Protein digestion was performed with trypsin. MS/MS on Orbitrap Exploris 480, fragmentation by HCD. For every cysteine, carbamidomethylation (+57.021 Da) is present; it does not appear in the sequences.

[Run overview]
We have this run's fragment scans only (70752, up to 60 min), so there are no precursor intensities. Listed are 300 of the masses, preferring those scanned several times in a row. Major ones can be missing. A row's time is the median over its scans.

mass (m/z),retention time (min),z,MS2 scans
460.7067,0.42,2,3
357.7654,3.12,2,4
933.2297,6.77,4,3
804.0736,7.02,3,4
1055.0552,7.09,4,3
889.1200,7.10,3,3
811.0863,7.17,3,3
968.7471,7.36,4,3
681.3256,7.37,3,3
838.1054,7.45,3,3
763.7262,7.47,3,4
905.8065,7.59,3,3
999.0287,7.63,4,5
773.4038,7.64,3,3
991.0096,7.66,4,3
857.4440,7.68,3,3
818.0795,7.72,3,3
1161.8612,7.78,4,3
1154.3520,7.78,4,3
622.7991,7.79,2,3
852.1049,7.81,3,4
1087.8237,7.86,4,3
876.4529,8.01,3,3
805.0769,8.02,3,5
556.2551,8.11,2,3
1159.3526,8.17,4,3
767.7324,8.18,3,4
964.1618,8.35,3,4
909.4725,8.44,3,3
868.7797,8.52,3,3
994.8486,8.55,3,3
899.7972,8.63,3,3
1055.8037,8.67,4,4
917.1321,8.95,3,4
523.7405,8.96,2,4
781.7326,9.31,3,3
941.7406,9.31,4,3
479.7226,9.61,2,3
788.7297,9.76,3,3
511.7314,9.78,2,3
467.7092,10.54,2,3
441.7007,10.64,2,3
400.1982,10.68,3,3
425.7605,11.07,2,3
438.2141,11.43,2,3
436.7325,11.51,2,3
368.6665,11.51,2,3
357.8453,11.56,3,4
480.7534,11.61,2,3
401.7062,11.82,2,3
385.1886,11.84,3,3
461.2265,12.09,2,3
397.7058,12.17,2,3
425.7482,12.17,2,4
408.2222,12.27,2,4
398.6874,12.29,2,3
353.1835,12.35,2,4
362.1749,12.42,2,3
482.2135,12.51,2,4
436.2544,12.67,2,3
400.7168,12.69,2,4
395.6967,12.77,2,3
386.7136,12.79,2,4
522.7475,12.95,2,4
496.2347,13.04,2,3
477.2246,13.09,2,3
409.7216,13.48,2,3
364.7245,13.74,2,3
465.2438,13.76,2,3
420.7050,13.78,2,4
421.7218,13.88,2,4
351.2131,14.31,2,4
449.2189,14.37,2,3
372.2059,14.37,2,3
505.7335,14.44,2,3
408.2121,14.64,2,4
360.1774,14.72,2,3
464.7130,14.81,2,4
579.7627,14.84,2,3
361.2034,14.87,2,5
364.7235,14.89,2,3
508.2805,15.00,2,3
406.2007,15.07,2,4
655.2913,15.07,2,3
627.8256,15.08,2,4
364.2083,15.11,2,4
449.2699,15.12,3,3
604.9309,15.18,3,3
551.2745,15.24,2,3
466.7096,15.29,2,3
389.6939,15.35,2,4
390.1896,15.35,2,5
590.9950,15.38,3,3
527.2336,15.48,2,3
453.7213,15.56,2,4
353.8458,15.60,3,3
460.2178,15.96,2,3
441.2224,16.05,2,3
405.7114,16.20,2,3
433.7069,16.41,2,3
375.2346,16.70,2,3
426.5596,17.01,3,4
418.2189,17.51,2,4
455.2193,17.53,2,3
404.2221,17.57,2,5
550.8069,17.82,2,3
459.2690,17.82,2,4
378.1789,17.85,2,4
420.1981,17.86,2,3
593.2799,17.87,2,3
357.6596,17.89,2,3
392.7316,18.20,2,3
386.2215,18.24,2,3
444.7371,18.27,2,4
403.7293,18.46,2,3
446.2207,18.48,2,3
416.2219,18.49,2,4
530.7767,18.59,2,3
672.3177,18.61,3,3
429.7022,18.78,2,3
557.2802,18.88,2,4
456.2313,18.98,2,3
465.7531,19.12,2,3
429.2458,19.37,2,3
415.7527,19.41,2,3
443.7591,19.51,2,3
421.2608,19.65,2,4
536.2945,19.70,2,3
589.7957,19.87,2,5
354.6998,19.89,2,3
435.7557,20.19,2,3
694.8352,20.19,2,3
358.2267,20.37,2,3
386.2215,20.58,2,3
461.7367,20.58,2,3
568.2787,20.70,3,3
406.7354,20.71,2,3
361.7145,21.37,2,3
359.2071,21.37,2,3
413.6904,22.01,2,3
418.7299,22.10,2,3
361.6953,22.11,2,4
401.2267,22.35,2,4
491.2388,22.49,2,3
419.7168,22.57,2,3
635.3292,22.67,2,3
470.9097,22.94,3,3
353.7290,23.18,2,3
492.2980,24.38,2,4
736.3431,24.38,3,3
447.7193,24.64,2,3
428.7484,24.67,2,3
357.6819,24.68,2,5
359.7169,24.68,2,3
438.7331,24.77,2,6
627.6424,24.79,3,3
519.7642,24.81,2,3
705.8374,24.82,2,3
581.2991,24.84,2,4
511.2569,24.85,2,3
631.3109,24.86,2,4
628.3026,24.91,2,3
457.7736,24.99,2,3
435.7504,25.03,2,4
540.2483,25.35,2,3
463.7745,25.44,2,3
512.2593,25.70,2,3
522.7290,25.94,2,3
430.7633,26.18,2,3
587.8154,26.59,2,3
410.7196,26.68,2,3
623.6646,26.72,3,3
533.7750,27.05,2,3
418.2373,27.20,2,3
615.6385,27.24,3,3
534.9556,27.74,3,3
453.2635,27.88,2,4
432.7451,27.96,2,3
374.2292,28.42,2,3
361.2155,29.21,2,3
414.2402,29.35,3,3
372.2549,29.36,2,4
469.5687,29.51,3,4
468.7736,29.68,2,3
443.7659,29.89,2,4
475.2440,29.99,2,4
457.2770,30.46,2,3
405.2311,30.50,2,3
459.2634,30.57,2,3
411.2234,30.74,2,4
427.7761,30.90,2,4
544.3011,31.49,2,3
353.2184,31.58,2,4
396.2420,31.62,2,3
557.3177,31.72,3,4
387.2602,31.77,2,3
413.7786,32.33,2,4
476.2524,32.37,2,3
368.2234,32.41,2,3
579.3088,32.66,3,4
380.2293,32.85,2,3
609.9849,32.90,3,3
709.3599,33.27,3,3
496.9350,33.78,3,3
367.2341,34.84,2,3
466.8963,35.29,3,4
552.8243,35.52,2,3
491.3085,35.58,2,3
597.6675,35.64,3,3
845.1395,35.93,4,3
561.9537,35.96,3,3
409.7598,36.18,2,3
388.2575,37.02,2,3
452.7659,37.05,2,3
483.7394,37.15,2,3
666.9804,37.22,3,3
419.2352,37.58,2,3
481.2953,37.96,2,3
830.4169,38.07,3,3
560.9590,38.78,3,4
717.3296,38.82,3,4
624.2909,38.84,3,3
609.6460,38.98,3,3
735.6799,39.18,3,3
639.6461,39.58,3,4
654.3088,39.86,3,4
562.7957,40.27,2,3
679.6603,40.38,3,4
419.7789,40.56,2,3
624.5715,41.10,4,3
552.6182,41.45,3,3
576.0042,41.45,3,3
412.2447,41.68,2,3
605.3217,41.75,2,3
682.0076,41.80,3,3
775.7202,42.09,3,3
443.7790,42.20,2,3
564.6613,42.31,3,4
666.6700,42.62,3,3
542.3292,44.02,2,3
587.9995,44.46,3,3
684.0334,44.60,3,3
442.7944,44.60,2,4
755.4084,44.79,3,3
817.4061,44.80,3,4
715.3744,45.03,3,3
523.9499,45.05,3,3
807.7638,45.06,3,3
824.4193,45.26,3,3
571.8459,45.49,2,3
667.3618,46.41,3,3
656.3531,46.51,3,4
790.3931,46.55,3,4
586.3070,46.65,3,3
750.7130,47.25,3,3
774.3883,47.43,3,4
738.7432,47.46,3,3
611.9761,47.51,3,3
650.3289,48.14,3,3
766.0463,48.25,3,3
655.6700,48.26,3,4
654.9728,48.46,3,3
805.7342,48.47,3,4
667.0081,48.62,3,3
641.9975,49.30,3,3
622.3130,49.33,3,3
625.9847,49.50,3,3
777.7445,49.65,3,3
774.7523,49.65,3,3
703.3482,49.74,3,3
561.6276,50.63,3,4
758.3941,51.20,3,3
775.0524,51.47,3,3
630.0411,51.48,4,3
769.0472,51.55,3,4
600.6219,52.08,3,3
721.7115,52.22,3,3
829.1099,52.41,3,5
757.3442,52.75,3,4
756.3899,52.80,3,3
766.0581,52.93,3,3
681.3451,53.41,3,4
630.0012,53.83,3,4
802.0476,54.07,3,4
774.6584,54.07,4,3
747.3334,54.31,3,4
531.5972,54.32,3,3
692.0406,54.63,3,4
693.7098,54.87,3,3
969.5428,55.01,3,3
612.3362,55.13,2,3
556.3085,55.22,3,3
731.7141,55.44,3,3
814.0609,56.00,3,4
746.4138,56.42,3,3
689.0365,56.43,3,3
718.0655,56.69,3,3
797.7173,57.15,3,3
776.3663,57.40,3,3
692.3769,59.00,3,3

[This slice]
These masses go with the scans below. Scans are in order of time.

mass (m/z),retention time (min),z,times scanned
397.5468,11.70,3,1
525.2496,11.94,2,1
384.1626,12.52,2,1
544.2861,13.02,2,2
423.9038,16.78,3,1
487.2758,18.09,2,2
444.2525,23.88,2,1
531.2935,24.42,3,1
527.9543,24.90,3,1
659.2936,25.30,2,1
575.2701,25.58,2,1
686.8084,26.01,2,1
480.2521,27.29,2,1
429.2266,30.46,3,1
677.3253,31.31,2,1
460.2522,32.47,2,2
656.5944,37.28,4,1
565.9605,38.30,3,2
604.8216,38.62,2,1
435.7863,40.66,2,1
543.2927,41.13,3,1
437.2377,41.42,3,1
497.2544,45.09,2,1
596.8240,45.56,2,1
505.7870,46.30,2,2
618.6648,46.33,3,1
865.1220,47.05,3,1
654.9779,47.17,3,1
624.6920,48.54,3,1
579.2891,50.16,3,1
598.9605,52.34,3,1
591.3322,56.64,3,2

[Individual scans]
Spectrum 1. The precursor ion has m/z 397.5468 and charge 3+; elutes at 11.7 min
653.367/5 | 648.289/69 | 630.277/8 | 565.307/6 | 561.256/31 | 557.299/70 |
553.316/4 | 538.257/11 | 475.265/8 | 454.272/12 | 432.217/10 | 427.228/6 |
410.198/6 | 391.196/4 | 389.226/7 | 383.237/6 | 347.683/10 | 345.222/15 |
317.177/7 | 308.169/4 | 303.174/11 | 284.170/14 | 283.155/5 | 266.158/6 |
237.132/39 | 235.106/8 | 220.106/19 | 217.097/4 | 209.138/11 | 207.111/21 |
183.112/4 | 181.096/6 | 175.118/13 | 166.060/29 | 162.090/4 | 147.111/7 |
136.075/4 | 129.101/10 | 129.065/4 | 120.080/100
Fragment ions: y1+ = 147.111; y2+ = 284.170; y3+ = 383.237; y4+ = 454.272; y6+ = 653.367; y9++ = 475.265; y9+++ = 317.177; b5+ = 410.198; b6+ = 538.257; y1-H2O+ = 129.101; y2-H2O+ = 266.158; y5-NH3+ = 565.307; y5-NH3++ = 283.155
Likeliest peptide: SAT(-18.01)PAQAQAVHK
Estimated confidence: very low, 25%
Competing matches: S(-18.01)ATPAQAQAVHK (very low, 10%); something unlisted (moderate, 65%)

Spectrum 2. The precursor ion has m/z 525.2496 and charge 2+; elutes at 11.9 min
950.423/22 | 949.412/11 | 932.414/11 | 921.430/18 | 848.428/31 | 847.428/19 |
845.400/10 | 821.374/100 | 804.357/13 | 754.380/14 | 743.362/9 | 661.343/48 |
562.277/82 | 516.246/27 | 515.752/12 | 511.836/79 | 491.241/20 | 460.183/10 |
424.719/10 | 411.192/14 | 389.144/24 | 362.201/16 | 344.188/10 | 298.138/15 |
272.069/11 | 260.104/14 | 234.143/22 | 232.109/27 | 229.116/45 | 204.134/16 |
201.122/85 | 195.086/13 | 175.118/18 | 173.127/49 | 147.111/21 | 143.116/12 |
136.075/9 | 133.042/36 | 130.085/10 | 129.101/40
Fragment ions: y1+ = 147.111; y2+ = 234.143; y3+ = 362.201; y4+ = 491.241; y5+ = 562.277; y6+ = 661.343; y7+ = 821.374; y7++ = 411.192; y8+ = 950.423; b2+ = 229.116; b3+ = 389.144; y1-H2O+ = 129.101; y1-NH3+ = 130.085; y3-H2O+ = 344.188; y7-NH3+ = 804.357; y8-H2O+ = 932.414; a2+ = 201.122; precursor-H2O++ = 516.246; int CV-CO = 232.109; int CV = 260.104; int ECVA = 460.183; Imm-C(cam) = 133.042
Likeliest peptide: VECVAEQSK
Estimated confidence: very high, 99%

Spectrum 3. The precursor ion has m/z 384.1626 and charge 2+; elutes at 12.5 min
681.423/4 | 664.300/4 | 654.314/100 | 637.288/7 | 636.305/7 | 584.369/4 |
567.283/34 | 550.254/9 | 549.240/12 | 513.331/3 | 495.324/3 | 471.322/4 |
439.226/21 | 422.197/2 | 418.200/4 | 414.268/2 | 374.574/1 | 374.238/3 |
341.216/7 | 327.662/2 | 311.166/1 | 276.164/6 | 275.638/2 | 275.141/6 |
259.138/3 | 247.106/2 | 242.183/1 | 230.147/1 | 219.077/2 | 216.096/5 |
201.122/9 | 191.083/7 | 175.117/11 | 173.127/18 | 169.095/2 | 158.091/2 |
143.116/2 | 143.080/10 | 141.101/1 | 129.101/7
Fragment ions: y1+ = 175.117; y4+ = 418.200; y5+ = 549.240; b2+ = 219.077; y1-NH3+ = 158.091; a2+ = 191.083
Likeliest peptide: SMMGDAR
Estimated confidence: very low, 35%
Competing matches: something unlisted (moderate, 65%)

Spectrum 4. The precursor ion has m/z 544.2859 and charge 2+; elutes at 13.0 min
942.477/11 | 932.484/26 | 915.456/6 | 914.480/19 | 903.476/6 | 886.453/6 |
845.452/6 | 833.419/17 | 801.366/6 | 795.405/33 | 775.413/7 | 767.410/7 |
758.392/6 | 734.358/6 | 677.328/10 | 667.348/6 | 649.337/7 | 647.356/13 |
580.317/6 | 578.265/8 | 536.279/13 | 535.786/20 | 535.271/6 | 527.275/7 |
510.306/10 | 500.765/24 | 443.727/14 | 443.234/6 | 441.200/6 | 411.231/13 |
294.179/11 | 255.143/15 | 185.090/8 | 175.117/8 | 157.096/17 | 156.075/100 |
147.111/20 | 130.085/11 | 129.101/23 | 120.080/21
Fragment ions: y1+ = 156.075; y2+ = 255.143; y4+ = 411.231; y6+ = 647.356; y7+ = 775.413; y8+ = 903.476; y9++ = 500.765; b2+ = 185.090; b5+ = 578.265; b6+ = 677.328; b7+ = 734.358; b8+ = 833.419; b9+ = 932.484; y7-NH3+ = 758.392; y8-NH3+ = 886.453; y8-NH3++ = 443.727; b9-H2O+ = 914.480; b9-NH3+ = 915.456; a2+ = 157.096; a6+ = 649.337; precursor-H2O++ = 535.271
Likeliest peptide: SPQQHVGVVH
Estimated confidence: very high, 99%

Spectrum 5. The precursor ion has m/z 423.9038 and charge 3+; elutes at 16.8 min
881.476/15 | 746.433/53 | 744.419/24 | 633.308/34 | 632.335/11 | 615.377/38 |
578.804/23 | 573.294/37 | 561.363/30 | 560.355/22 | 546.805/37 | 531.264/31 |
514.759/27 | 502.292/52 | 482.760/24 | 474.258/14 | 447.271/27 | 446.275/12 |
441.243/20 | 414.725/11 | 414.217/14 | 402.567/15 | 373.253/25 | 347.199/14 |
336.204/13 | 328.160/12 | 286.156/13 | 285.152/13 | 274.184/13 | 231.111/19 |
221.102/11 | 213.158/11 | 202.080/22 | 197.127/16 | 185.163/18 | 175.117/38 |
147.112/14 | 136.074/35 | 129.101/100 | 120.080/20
Fragment ions: y1+ = 175.117; y2+ = 274.184; y3+ = 373.253; y4+ = 502.292; y5+ = 615.377; y6+ = 744.419; y7+ = 881.476; y7++ = 441.243; y8++ = 514.759; y9++ = 578.804; b5++ = 328.160; y8-CH4SO++ = 482.760; y9-CH4SO++ = 546.805; precursor-CH4SO+++ = 402.567
Likeliest peptide: LKM(+15.99)HELEVVR
Estimated confidence: very high, 99%

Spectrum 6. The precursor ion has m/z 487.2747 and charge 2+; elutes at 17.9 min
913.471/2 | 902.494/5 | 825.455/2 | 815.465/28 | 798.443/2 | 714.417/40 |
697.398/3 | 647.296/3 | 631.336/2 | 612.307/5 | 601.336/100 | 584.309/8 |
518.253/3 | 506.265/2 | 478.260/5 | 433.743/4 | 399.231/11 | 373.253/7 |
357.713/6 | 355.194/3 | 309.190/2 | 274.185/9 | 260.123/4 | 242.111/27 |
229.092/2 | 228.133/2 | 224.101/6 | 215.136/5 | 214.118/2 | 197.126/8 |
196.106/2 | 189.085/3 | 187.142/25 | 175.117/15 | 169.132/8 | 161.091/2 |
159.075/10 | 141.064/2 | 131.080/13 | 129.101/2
Fragment ions: y1+ = 175.117; y2+ = 274.185; y3+ = 373.253; y5+ = 601.336; y6+ = 714.417; y6++ = 357.713; y7+ = 815.465; y8+ = 902.494; b2+ = 159.075; b3+ = 260.123; y5-NH3+ = 584.309; y6-NH3+ = 697.398; y7-NH3+ = 798.443; y7-H2O++ = 399.231; b2-H2O+ = 141.064; b3-H2O+ = 242.111; b4-H2O+ = 355.194; a2+ = 131.080; precursor-H2O++ = 478.260; int ST-CO = 161.091; int TI-CO = 187.142; int ST = 189.085; int TI-H2O = 197.126; int NV = 214.118; int TI = 215.136; int IN = 228.133; int NN = 229.092
Likeliest peptide: ASTINNVVR
Estimated confidence: very high, 99%

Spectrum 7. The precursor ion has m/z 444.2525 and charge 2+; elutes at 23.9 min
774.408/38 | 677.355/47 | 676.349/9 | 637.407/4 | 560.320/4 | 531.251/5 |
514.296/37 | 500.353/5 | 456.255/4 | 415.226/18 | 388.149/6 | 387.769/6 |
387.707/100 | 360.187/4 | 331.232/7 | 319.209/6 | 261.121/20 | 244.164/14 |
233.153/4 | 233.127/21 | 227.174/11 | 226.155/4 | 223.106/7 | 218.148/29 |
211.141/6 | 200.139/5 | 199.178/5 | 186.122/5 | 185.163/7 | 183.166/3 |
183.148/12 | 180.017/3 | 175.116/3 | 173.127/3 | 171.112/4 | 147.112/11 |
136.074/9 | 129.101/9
Fragment ions: y1+ = 147.112; y2+ = 244.164; y4+ = 415.226; y5+ = 514.296; y6+ = 677.355; y7+ = 774.408; y7++ = 387.707; b2+ = 211.141; y1-H2O+ = 129.101; y2-H2O+ = 226.155; a2+ = 183.148; int PY-CO = 233.127; int PY = 261.121; int PYV = 360.187; int PYVGN = 531.251; Imm-Y = 136.074
Likeliest peptide: IPYVGNPK
Estimated confidence: very high, 99%

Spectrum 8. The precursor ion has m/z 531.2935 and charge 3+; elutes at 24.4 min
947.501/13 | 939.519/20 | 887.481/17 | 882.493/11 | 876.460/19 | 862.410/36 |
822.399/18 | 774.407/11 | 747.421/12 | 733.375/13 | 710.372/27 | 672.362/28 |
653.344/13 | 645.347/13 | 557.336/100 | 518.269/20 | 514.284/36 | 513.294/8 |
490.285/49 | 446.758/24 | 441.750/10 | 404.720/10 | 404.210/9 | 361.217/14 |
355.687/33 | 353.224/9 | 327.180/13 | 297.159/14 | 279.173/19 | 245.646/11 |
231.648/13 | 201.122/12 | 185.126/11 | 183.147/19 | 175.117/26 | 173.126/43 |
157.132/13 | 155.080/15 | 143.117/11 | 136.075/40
Fragment ions: y1+ = 175.117; y3+ = 361.217; y5+ = 557.336; y5++ = 279.173; y6+ = 672.362; y8+ = 882.493; y8++ = 441.750; y9+ = 939.519; b3+ = 353.224; b4+ = 490.285; b4++ = 245.646; b5+ = 653.344; b5++ = 327.180; b6+ = 710.372; b6++ = 355.687; b7++ = 404.210; b9++ = 518.269; int GP = 155.080; Imm-Y = 136.075
Likeliest peptide: RPVHYGPIDPVVSR
Estimated confidence: very high, 99%

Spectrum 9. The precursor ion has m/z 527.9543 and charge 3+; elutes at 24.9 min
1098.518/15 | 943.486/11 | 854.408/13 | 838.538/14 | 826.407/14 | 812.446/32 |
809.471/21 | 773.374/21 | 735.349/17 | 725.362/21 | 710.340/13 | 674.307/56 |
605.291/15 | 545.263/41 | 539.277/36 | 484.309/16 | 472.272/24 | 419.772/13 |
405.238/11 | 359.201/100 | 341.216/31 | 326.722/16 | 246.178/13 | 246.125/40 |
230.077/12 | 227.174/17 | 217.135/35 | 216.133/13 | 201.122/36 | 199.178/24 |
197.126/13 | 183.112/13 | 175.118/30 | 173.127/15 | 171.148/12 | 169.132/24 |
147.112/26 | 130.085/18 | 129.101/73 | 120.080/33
Fragment ions: y1+ = 175.118; y3+ = 359.201; y5+ = 545.263; y6+ = 674.307; y7+ = 773.374; b2+ = 227.174; b4+ = 484.309; b7+ = 809.471; b7++ = 405.238; y11-H2O++ = 605.291; b3-H2O++ = 169.132; a2+ = 199.178
Likeliest peptide: ILKEPVEVEADPSR
Estimated confidence: very high, 99%

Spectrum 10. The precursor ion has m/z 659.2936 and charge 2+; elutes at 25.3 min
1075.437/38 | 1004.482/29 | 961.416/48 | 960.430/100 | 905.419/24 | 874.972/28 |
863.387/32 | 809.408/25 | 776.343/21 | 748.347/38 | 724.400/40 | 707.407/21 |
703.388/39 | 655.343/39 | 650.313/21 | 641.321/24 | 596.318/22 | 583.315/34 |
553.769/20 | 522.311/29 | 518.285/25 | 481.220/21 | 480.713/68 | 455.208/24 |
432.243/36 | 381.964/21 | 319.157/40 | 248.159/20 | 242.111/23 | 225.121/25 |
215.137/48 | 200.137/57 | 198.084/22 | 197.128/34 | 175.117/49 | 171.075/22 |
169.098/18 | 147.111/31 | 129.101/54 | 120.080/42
Fragment ions: y1+ = 175.117; y4+ = 518.285; y6+ = 748.347; y7+ = 863.387; y8+ = 960.430; y8++ = 480.713; y9+ = 1075.437; b4+ = 455.208; b2-H2O+ = 225.121; a2+ = 215.137
Likeliest peptide: ELDPDDDELTR
Estimated confidence: very high, 99%

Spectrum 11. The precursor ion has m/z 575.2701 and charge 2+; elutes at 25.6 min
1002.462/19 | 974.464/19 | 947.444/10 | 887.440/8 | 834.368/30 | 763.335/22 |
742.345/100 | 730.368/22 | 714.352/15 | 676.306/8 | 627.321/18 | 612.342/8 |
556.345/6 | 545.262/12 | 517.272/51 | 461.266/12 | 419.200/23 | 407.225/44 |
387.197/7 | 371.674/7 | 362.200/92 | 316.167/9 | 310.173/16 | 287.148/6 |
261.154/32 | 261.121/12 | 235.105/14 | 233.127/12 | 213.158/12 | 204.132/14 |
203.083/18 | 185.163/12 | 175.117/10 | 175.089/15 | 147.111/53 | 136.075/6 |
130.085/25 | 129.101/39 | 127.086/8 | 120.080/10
Fragment ions: y1+ = 175.117; y3+ = 387.197; y5+ = 545.262; y8+ = 834.368; y9+ = 947.444; b2+ = 203.083; b3+ = 316.167; b8+ = 763.335; a2+ = 175.089
Likeliest peptide: AMIAAM(+15.99)SAPDR
Estimated confidence: very high, 99%

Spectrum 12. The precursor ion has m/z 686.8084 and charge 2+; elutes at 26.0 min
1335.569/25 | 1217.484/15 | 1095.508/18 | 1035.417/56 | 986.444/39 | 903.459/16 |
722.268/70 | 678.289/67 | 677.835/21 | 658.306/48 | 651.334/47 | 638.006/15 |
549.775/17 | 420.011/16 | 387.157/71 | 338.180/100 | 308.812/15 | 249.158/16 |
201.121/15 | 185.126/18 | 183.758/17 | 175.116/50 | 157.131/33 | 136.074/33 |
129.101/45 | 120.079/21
Fragment ions: y1+ = 175.116; y2+ = 338.180; y5+ = 651.334; y8+ = 986.444; b3+ = 387.157; b6+ = 722.268; b9+ = 1035.417; precursor-NH3++ = 678.289; int IA-CO = 157.131; int IA = 185.126; Imm-Y = 136.074
Likeliest peptide: RDDGYDIAEYR
Estimated confidence: high, 90%

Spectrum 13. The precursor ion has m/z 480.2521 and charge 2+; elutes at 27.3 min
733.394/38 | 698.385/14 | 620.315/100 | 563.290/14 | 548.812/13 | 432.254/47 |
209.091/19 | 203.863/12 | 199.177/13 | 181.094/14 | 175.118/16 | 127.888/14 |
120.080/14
Fragment ions: y1+ = 175.118; y4+ = 432.254; y5+ = 563.290; y6+ = 620.315; y7+ = 733.394; b2-H2O+ = 209.091
Likeliest peptide: EPIGMSGLR
Estimated confidence: very high, 99%

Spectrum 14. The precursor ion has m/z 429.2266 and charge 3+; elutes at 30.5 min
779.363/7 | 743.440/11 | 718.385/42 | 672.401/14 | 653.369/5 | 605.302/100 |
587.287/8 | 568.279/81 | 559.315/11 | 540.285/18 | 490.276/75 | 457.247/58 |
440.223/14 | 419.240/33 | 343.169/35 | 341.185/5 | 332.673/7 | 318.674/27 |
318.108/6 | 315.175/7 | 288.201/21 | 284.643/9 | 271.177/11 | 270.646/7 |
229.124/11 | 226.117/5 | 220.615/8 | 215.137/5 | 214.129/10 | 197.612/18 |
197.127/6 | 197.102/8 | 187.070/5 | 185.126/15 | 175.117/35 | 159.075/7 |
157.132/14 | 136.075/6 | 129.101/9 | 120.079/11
Fragment ions: y1+ = 175.117; y2+ = 288.201; y3+ = 419.240; y4+ = 490.276; y5+ = 605.302; y6+ = 718.385; b2+ = 214.129; b3+ = 343.169; b4+ = 440.223; b4++ = 220.615; b5+ = 568.279; b5++ = 284.643; b6++ = 341.185; y2-NH3+ = 271.177; y5-H2O+ = 587.287; b2-NH3+ = 197.102; b6-NH3++ = 332.673; b7-NH3+ = 779.363; a3+ = 315.175; a5+ = 540.285; int DA-CO = 159.075; int DA = 187.070; int PQ = 226.117; int DAM = 318.108
Likeliest peptide: GREPQLDAMLR
Estimated confidence: very high, 99%

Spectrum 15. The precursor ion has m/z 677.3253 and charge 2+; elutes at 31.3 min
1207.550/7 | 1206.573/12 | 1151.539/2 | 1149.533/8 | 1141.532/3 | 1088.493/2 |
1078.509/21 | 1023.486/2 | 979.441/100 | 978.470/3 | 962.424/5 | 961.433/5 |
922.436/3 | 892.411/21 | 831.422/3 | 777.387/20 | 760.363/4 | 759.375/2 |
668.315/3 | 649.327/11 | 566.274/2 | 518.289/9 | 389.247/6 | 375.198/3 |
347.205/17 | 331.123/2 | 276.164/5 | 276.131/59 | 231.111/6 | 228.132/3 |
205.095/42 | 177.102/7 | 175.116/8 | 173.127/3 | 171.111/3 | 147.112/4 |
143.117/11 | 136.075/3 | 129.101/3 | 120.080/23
Fragment ions: y1+ = 175.116; y2+ = 276.164; y3+ = 389.247; y4+ = 518.289; y5+ = 649.327; y6+ = 777.387; y7+ = 892.411; y8+ = 979.441; y9+ = 1078.509; y11+ = 1206.573; b2+ = 205.095; b3+ = 276.131; b4+ = 375.198; y6-H2O+ = 759.375; y6-NH3+ = 760.363; y8-H2O+ = 961.433; y8-NH3+ = 962.424; y10-H2O++ = 566.274; a2+ = 177.102; a4+ = 347.205; precursor-H2O++ = 668.315; int AV-CO = 143.117; int AV = 171.111; int GAV = 228.132; int SDQ = 331.123; Imm-F = 120.080
Likeliest peptide: FGAVSDQMEITR
Estimated confidence: very high, 99%

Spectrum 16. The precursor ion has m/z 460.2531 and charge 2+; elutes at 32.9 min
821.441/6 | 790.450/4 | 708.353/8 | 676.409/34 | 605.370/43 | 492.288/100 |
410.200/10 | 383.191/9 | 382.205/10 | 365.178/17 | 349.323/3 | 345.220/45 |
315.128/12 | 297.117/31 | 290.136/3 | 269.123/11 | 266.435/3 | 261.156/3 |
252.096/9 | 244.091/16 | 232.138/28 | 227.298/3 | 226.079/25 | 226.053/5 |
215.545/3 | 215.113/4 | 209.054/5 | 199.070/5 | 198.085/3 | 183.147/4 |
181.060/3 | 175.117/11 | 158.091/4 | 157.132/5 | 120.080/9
Fragment ions: y1+ = 175.117; y2+ = 232.138; y3+ = 345.220; y4+ = 492.288; y5+ = 605.370; y6+ = 676.409; y7+ = 790.450; b2+ = 244.091; b3+ = 315.128; y1-NH3+ = 158.091; y2-NH3+ = 215.113; b2-H2O+ = 226.079; b3-H2O+ = 297.117; b4-H2O+ = 410.200; int LF = 261.156; Imm-F = 120.080
Likeliest peptide: ENALFLGR
Estimated confidence: very high, 99%

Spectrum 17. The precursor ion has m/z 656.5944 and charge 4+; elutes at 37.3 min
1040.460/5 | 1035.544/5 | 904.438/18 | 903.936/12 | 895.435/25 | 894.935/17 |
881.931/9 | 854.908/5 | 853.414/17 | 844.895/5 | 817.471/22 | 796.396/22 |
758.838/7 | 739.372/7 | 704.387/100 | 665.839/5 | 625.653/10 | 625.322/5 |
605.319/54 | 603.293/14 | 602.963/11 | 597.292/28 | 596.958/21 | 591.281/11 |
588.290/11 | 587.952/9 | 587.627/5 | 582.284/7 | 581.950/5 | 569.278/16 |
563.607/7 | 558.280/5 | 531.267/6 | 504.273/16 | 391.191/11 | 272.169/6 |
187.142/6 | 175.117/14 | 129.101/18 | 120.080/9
Fragment ions: none
Likeliest peptide: unknown

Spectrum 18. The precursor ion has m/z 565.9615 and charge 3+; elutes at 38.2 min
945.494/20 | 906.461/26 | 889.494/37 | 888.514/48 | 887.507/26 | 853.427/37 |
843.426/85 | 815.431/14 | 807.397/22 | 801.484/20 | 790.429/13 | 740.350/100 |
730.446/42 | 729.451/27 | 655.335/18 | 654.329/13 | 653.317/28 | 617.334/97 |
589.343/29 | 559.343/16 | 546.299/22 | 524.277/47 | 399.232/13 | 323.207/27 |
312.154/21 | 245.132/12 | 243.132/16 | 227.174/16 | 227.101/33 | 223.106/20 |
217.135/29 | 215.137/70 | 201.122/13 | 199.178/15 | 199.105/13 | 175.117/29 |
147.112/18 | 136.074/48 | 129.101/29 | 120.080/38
Fragment ions: y1+ = 175.117; y4+ = 524.277; y5+ = 653.317; y6+ = 740.350; y7+ = 853.427; b3+ = 399.232; b4+ = 546.299; b5+ = 617.334; b7+ = 843.426; a5+ = 589.343; a7+ = 815.431; int PE-CO = 199.105; int IS = 201.122; int IE-CO = 215.137; int PE = 227.101; int IE = 243.132; Imm-F = 120.080; Imm-Y = 136.074
Likeliest peptide: RIEFAPEISESVYR
Estimated confidence: very high, 99%

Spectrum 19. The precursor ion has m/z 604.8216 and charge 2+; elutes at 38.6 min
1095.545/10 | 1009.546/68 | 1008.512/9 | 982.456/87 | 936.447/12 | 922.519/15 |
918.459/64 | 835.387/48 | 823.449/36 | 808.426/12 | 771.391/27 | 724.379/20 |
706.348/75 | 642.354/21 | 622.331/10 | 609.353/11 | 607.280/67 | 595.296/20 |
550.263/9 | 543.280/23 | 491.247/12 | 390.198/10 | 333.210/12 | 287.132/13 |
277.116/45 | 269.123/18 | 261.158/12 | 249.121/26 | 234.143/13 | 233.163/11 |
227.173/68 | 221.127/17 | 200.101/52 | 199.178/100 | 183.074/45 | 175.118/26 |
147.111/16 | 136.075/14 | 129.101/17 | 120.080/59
Fragment ions: y1+ = 175.118; y4+ = 550.263; y5+ = 607.280; y6+ = 706.348; y7+ = 835.387; y8+ = 982.456; y9+ = 1095.545; b2+ = 227.173; y5-CH4SO+ = 543.280; y6-CH4SO+ = 642.354; y7-CH4SO+ = 771.391; y8-CH4SO+ = 918.459; a2+ = 199.178; int LF-CO = 233.163; int FE-CO = 249.121; int LF = 261.158; int FE = 277.116; int LFE = 390.198; Imm-F = 120.080
Likeliest peptide: ILFEVGEM(+15.99)VR
Estimated confidence: very high, 99%
Another precursor seems to contribute: AQSVVDYLVSK (2+, m/z 604.83): y1+ = 147.111; b2+ = 200.101; y2+ = 234.143; b3+ = 287.132; y3+ = 333.210; y5+ = 609.353; y6+ = 724.379; y7+ = 823.449; y8+ = 922.519; y9+ = 1009.546

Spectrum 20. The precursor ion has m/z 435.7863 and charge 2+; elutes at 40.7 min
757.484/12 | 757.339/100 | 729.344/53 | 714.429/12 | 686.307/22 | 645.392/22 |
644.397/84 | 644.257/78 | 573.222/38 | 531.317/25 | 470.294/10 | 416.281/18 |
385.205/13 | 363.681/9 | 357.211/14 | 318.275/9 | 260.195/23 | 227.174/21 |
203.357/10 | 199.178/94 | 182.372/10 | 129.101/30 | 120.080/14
Fragment ions: y2+ = 260.195; y4+ = 416.281; y5+ = 531.317; y6+ = 644.397; y7+ = 757.484; b2+ = 227.174; y1-H2O+ = 129.101; a2+ = 199.178; int LDGV = 385.205
Likeliest peptide: LILDGVLK
Estimated confidence: high, 95%

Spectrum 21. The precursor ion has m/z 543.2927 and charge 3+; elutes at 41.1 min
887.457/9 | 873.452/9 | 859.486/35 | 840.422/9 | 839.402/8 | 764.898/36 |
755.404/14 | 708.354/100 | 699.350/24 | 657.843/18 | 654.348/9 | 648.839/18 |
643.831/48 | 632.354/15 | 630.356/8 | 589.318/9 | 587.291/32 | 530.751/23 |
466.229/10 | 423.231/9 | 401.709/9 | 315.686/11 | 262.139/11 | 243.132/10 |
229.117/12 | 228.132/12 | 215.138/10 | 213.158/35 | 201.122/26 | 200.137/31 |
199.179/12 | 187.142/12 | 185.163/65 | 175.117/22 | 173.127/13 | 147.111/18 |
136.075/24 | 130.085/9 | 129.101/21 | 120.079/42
Fragment ions: y1+ = 175.117; y5+ = 630.356; y5++ = 315.686; y7++ = 401.709; y8++ = 466.229; y9++ = 530.751; y10++ = 587.291; y11++ = 643.831; y12++ = 708.354; y13++ = 764.898; b2+ = 213.158; y12-H2O++ = 699.350; a2+ = 185.163; int LE-CO = 215.138; int LE = 243.132
Likeliest peptide: VLELLEQ(+0.98)GDALRDR
Estimated confidence: very high, 99%

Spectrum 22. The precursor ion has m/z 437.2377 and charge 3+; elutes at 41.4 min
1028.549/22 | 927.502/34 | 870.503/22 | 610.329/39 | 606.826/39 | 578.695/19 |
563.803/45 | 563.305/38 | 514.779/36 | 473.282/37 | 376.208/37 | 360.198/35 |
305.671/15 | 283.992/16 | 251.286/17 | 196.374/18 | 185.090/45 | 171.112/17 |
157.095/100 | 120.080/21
Fragment ions: y4+ = 360.198; y5+ = 473.282; y6+ = 610.329; y6++ = 305.671; y9+ = 927.502; y10+ = 1028.549; y10++ = 514.779; y11++ = 563.305; y12++ = 606.826; b2+ = 185.090; a2+ = 157.095; int LG = 171.112; Imm-F = 120.080; y11++ iso1 = 563.803
Likeliest peptide: PSPTGFLHLGGAR
Estimated confidence: very high, 99%

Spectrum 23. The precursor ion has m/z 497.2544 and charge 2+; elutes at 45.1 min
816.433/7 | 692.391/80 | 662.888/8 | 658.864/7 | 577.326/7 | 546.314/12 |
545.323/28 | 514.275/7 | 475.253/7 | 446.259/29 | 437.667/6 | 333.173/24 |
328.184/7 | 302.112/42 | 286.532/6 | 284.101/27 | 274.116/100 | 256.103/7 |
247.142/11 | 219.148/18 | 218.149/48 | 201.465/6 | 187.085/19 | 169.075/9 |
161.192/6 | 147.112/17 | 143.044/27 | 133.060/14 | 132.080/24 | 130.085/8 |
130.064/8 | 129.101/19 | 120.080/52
Fragment ions: y1+ = 147.112; y2+ = 218.149; y3+ = 333.173; y4+ = 446.259; y5+ = 545.323; y6+ = 692.391; b2+ = 302.112; y1-H2O+ = 129.101; y1-NH3+ = 130.085; b2-H2O+ = 284.101; a2+ = 274.116; int FV-CO = 219.148; int FV = 247.142; int VID = 328.184; int FVID = 475.253; Imm-F = 120.080
Likeliest peptide: DWFVIDAK
Estimated confidence: very high, 99%

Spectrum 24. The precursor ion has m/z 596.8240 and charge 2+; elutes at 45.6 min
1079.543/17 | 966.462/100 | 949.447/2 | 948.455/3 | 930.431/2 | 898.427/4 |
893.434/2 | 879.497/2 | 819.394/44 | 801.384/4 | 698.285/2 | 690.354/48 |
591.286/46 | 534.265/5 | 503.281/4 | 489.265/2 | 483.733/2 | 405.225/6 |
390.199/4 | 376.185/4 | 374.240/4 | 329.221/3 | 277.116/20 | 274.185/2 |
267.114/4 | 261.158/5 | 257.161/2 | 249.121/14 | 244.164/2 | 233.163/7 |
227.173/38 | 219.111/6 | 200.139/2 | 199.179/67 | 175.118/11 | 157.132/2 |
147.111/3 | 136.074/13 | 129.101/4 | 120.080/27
Compared with scan 19, the neutral mass is about 16.00 Da lighter. Recurring here: scan 19's b2+ and y1+. Shifted by that mass: that scan's y4+ to 534.265, y5+ to 591.286, y6+ to 690.354, y7+ to 819.394, y8+ to 966.462.
Fragment ions: y1+ = 175.118; y2+ = 274.185; y3+ = 405.225; y4+ = 534.265; y5+ = 591.286; y6+ = 690.354; y7+ = 819.394; y8+ = 966.462; y8++ = 483.733; y9+ = 1079.543; b2+ = 227.173; b3+ = 374.240; b4+ = 503.281; y2-NH3+ = 257.161; y7-H2O+ = 801.384; y8-H2O+ = 948.455; a2+ = 199.179; int LF-CO = 233.163; int FE-CO = 249.121; int LF = 261.158; int FE = 277.116; int FEV = 376.185; int LFE = 390.199; int LFEV = 489.265; Imm-F = 120.080
Likeliest peptide: ILFEVGEMVR
Estimated confidence: very high, 99%

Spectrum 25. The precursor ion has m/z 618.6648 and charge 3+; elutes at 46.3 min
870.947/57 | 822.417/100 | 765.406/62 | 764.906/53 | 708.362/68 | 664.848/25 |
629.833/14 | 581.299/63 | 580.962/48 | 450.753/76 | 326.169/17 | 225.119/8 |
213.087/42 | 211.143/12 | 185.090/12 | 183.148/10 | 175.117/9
Fragment ions: y1+ = 175.117; y7++ = 450.753; y11++ = 664.848; y12++ = 708.362; y13++ = 764.906; y14++ = 822.417; y15++ = 870.947; y15+++ = 580.962; b2+ = 211.143; b3+ = 326.169; a2+ = 183.148; int PD-CO = 185.090; int PD = 213.087; y15+++ iso1 = 581.299; y13++ iso1 = 765.406
Likeliest peptide: LPDLSAIEDMREPIVR
Estimated confidence: high, 90%

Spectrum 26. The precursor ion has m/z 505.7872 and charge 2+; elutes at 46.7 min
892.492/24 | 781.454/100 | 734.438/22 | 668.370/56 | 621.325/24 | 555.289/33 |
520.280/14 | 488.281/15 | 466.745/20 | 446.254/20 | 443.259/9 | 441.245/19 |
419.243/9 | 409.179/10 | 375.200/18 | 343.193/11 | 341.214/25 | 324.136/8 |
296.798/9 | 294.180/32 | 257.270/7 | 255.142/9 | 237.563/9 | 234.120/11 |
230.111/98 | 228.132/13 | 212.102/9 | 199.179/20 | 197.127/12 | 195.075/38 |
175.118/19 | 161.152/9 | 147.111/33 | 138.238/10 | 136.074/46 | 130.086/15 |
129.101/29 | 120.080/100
Fragment ions: y1+ = 147.111; y2+ = 294.180; y3+ = 441.245; y4+ = 555.289; y5+ = 668.370; y6+ = 781.454; b2+ = 230.111; b3+ = 343.193; y1-H2O+ = 129.101; y1-NH3+ = 130.086; y7-NH3+ = 892.492; b2-H2O+ = 212.102; int LN = 228.132; int LLN = 341.214; int LNF = 375.200; int LLNF = 488.281; Imm-F = 120.080
Likeliest peptide: TQLLNFFK
Estimated confidence: very high, 99%

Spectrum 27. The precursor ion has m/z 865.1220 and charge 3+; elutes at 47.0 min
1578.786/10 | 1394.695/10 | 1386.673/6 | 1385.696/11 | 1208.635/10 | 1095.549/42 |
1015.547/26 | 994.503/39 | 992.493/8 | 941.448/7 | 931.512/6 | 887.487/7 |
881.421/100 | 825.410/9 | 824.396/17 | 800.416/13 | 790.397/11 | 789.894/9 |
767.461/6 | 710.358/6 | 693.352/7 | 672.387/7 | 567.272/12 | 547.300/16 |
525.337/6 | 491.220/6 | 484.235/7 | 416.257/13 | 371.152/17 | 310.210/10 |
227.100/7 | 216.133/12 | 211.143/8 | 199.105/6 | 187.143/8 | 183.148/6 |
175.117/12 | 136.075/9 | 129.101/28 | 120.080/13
Fragment ions: y1+ = 175.117; y4+ = 416.257; y5+ = 547.300; y6+ = 710.358; y7+ = 824.396; y8+ = 881.421; y9+ = 994.503; y10+ = 1095.549; y11+ = 1208.635; y13+ = 1394.695; y15+ = 1578.786; y15++ = 789.894; b2+ = 216.133; b5+ = 525.337; b9+ = 887.487; b10+ = 1015.547; b14+ = 1385.696; b14++ = 693.352; b16++ = 800.416; b2-NH3+ = 199.105; int PI-CO = 183.148; int PI = 211.143; int PIV = 310.210; int PSGE = 371.152; int PSGEL = 484.235; Imm-F = 120.080; Imm-Y = 136.075; y15++ iso1 = 790.397
Likeliest peptide: SKPIVFSGAQPSGELTIGNYMGALR
Estimated confidence: very high, 99%

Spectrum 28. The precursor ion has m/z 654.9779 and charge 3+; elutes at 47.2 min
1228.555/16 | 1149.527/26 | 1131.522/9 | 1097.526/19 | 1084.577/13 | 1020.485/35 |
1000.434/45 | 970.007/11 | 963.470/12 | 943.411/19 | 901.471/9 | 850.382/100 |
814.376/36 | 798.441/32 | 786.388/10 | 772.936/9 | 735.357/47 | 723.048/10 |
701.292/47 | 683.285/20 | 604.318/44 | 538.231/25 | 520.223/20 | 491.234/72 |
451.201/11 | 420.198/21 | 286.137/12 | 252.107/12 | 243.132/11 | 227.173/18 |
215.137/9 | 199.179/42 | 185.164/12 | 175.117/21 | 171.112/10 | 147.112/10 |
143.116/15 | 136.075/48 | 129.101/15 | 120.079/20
Fragment ions: y1+ = 175.117; y3+ = 420.198; y4+ = 491.234; y5+ = 604.318; y6+ = 735.357; y7+ = 850.382; y8+ = 963.470; y9+ = 1020.485; y10+ = 1149.527; b2+ = 252.107; b4+ = 451.201; b5+ = 538.231; b6+ = 701.292; b7+ = 814.376; b8+ = 943.411; b9+ = 1000.434; b11+ = 1228.555; y10-H2O+ = 1131.522; b5-H2O+ = 520.223; b6-H2O+ = 683.285; int GI-CO = 143.116; int GI = 171.112; int IE-CO = 215.137; int IE = 243.132; int GID = 286.137; Imm-Y = 136.075
Likeliest peptide: HNAQSYIEGIDMLANMR
Estimated confidence: very high, 99%

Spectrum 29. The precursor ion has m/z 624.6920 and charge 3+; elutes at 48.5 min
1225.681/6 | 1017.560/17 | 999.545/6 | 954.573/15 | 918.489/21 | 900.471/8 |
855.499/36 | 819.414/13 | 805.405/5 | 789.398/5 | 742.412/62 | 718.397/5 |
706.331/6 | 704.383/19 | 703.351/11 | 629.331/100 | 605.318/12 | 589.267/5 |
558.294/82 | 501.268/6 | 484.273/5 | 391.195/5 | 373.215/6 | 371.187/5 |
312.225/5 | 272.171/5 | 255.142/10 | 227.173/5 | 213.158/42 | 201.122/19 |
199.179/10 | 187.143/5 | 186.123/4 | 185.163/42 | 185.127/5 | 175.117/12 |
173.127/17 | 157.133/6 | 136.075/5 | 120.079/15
Fragment ions: y1+ = 175.117; y2+ = 272.171; y3+ = 373.215; y4+ = 501.268; y5+ = 558.294; y6+ = 629.331; y7+ = 742.412; y8+ = 855.499; y9+ = 954.573; y12+ = 1225.681; b2+ = 213.158; b3+ = 312.225; b8+ = 819.414; b9+ = 918.489; b10+ = 1017.560; y2-NH3+ = 255.142; b9-H2O+ = 900.471; b10-H2O+ = 999.545; a2+ = 185.163; int LA-CO = 157.133; int VT-CO = 173.127; int LA = 185.127; int LL-CO = 199.179; int VT = 201.122; int LL = 227.173; int N(+0.98)GVV = 371.187; Imm-F = 120.079
Likeliest peptide: IVVTSFN(+0.98)GVVLLAGQTPR
Estimated confidence: high, 95%

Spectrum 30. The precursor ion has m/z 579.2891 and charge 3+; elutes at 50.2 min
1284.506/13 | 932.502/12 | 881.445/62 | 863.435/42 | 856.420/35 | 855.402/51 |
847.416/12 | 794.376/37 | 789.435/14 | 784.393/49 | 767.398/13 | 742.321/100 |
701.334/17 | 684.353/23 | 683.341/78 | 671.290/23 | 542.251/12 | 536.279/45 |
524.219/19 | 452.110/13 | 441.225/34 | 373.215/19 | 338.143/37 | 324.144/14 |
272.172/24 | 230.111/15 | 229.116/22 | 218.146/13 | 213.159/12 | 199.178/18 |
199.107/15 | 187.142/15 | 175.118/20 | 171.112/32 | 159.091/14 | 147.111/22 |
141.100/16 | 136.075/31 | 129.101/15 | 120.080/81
Fragment ions: y1+ = 175.118; y2+ = 272.172; y3+ = 373.215; y4+ = 536.279; y5+ = 683.341; y6+ = 784.393; y7+ = 881.445; y7++ = 441.225; b3+ = 338.143; b4+ = 524.219; b5+ = 671.290; b6+ = 742.321; b7+ = 855.402; y7-H2O+ = 863.435; int PT-CO = 171.112; int PT = 199.107; int HW = 324.144; Imm-F = 120.080; Imm-Y = 136.075; Imm-W = 159.091
Likeliest peptide: EAHWFALPTFYTPR
Estimated confidence: very high, 98%

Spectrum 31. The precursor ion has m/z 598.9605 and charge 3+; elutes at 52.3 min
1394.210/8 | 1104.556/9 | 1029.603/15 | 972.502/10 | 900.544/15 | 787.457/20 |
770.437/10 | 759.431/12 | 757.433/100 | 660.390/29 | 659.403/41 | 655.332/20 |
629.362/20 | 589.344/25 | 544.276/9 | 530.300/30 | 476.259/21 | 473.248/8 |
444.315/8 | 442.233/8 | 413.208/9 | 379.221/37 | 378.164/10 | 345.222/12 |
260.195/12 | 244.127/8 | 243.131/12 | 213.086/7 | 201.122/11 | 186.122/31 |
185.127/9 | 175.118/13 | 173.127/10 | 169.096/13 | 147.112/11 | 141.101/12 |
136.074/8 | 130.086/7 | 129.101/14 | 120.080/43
Fragment ions: y1+ = 175.118; y3+ = 345.222; y4+ = 476.259; y5+ = 589.344; y6+ = 660.390; y7+ = 757.433; y7++ = 379.221; y10+ = 1104.556; b3+ = 378.164; b2-H2O+ = 213.086; b5-H2O+ = 544.276; int PA-CO = 141.101; int PA = 169.096; int IA = 185.127; Imm-F = 120.080
Likeliest peptide: ETFIAESEMPALMGLR
Estimated confidence: high, 90%
Another precursor seems to contribute: NVQALEIELQSQLALK (3+, m/z 599.67): y1+ = 147.112; y2+ = 260.195; b4+ = 413.208; y4+ = 444.315; b6+ = 655.332; y6+ = 659.403; y7+ = 787.457; y8+ = 900.544

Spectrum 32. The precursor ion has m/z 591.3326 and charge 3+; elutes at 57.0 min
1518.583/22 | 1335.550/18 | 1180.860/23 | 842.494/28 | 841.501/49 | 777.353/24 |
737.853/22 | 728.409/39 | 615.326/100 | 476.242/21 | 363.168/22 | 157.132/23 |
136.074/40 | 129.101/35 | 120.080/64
Fragment ions: y5+ = 615.326; y6+ = 728.409; y7+ = 841.501; b3+ = 363.168; b4+ = 476.242; y1-H2O+ = 129.101; Imm-Y = 136.074
Likeliest peptide: QYAILNDILLPELEK
Estimated confidence: high, 90%

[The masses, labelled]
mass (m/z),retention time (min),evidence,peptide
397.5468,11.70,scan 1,SAT(-18.01)PAQAQAVHK (only a guess)
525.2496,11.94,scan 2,VECVAEQSK
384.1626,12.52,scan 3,SMMGDAR (only a guess)
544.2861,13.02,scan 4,SPQQHVGVVH
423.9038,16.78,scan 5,LKM(+15.99)HELEVVR
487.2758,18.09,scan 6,ASTINNVVR
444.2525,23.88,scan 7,IPYVGNPK
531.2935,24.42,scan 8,RPVHYGPIDPVVSR
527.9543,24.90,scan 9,ILKEPVEVEADPSR
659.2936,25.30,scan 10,ELDPDDDELTR
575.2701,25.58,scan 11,AMIAAM(+15.99)SAPDR
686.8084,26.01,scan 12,RDDGYDIAEYR
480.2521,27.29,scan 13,EPIGMSGLR
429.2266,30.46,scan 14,GREPQLDAMLR
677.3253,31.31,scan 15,FGAVSDQMEITR
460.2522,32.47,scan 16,ENALFLGR
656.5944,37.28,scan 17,unknown
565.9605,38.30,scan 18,RIEFAPEISESVYR
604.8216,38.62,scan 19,ILFEVGEM(+15.99)VR
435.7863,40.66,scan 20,LILDGVLK
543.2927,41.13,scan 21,VLELLEQ(+0.98)GDALRDR
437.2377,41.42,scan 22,PSPTGFLHLGGAR
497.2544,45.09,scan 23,DWFVIDAK
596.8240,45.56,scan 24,ILFEVGEMVR
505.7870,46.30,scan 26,TQLLNFFK
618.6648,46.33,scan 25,LPDLSAIEDMREPIVR
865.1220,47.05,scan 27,SKPIVFSGAQPSGELTIGNYMGALR
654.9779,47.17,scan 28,HNAQSYIEGIDMLANMR
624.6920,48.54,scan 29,IVVTSFN(+0.98)GVVLLAGQTPR
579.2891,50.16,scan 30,EAHWFALPTFYTPR
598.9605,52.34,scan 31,ETFIAESEMPALMGLR
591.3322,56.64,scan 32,QYAILNDILLPELEK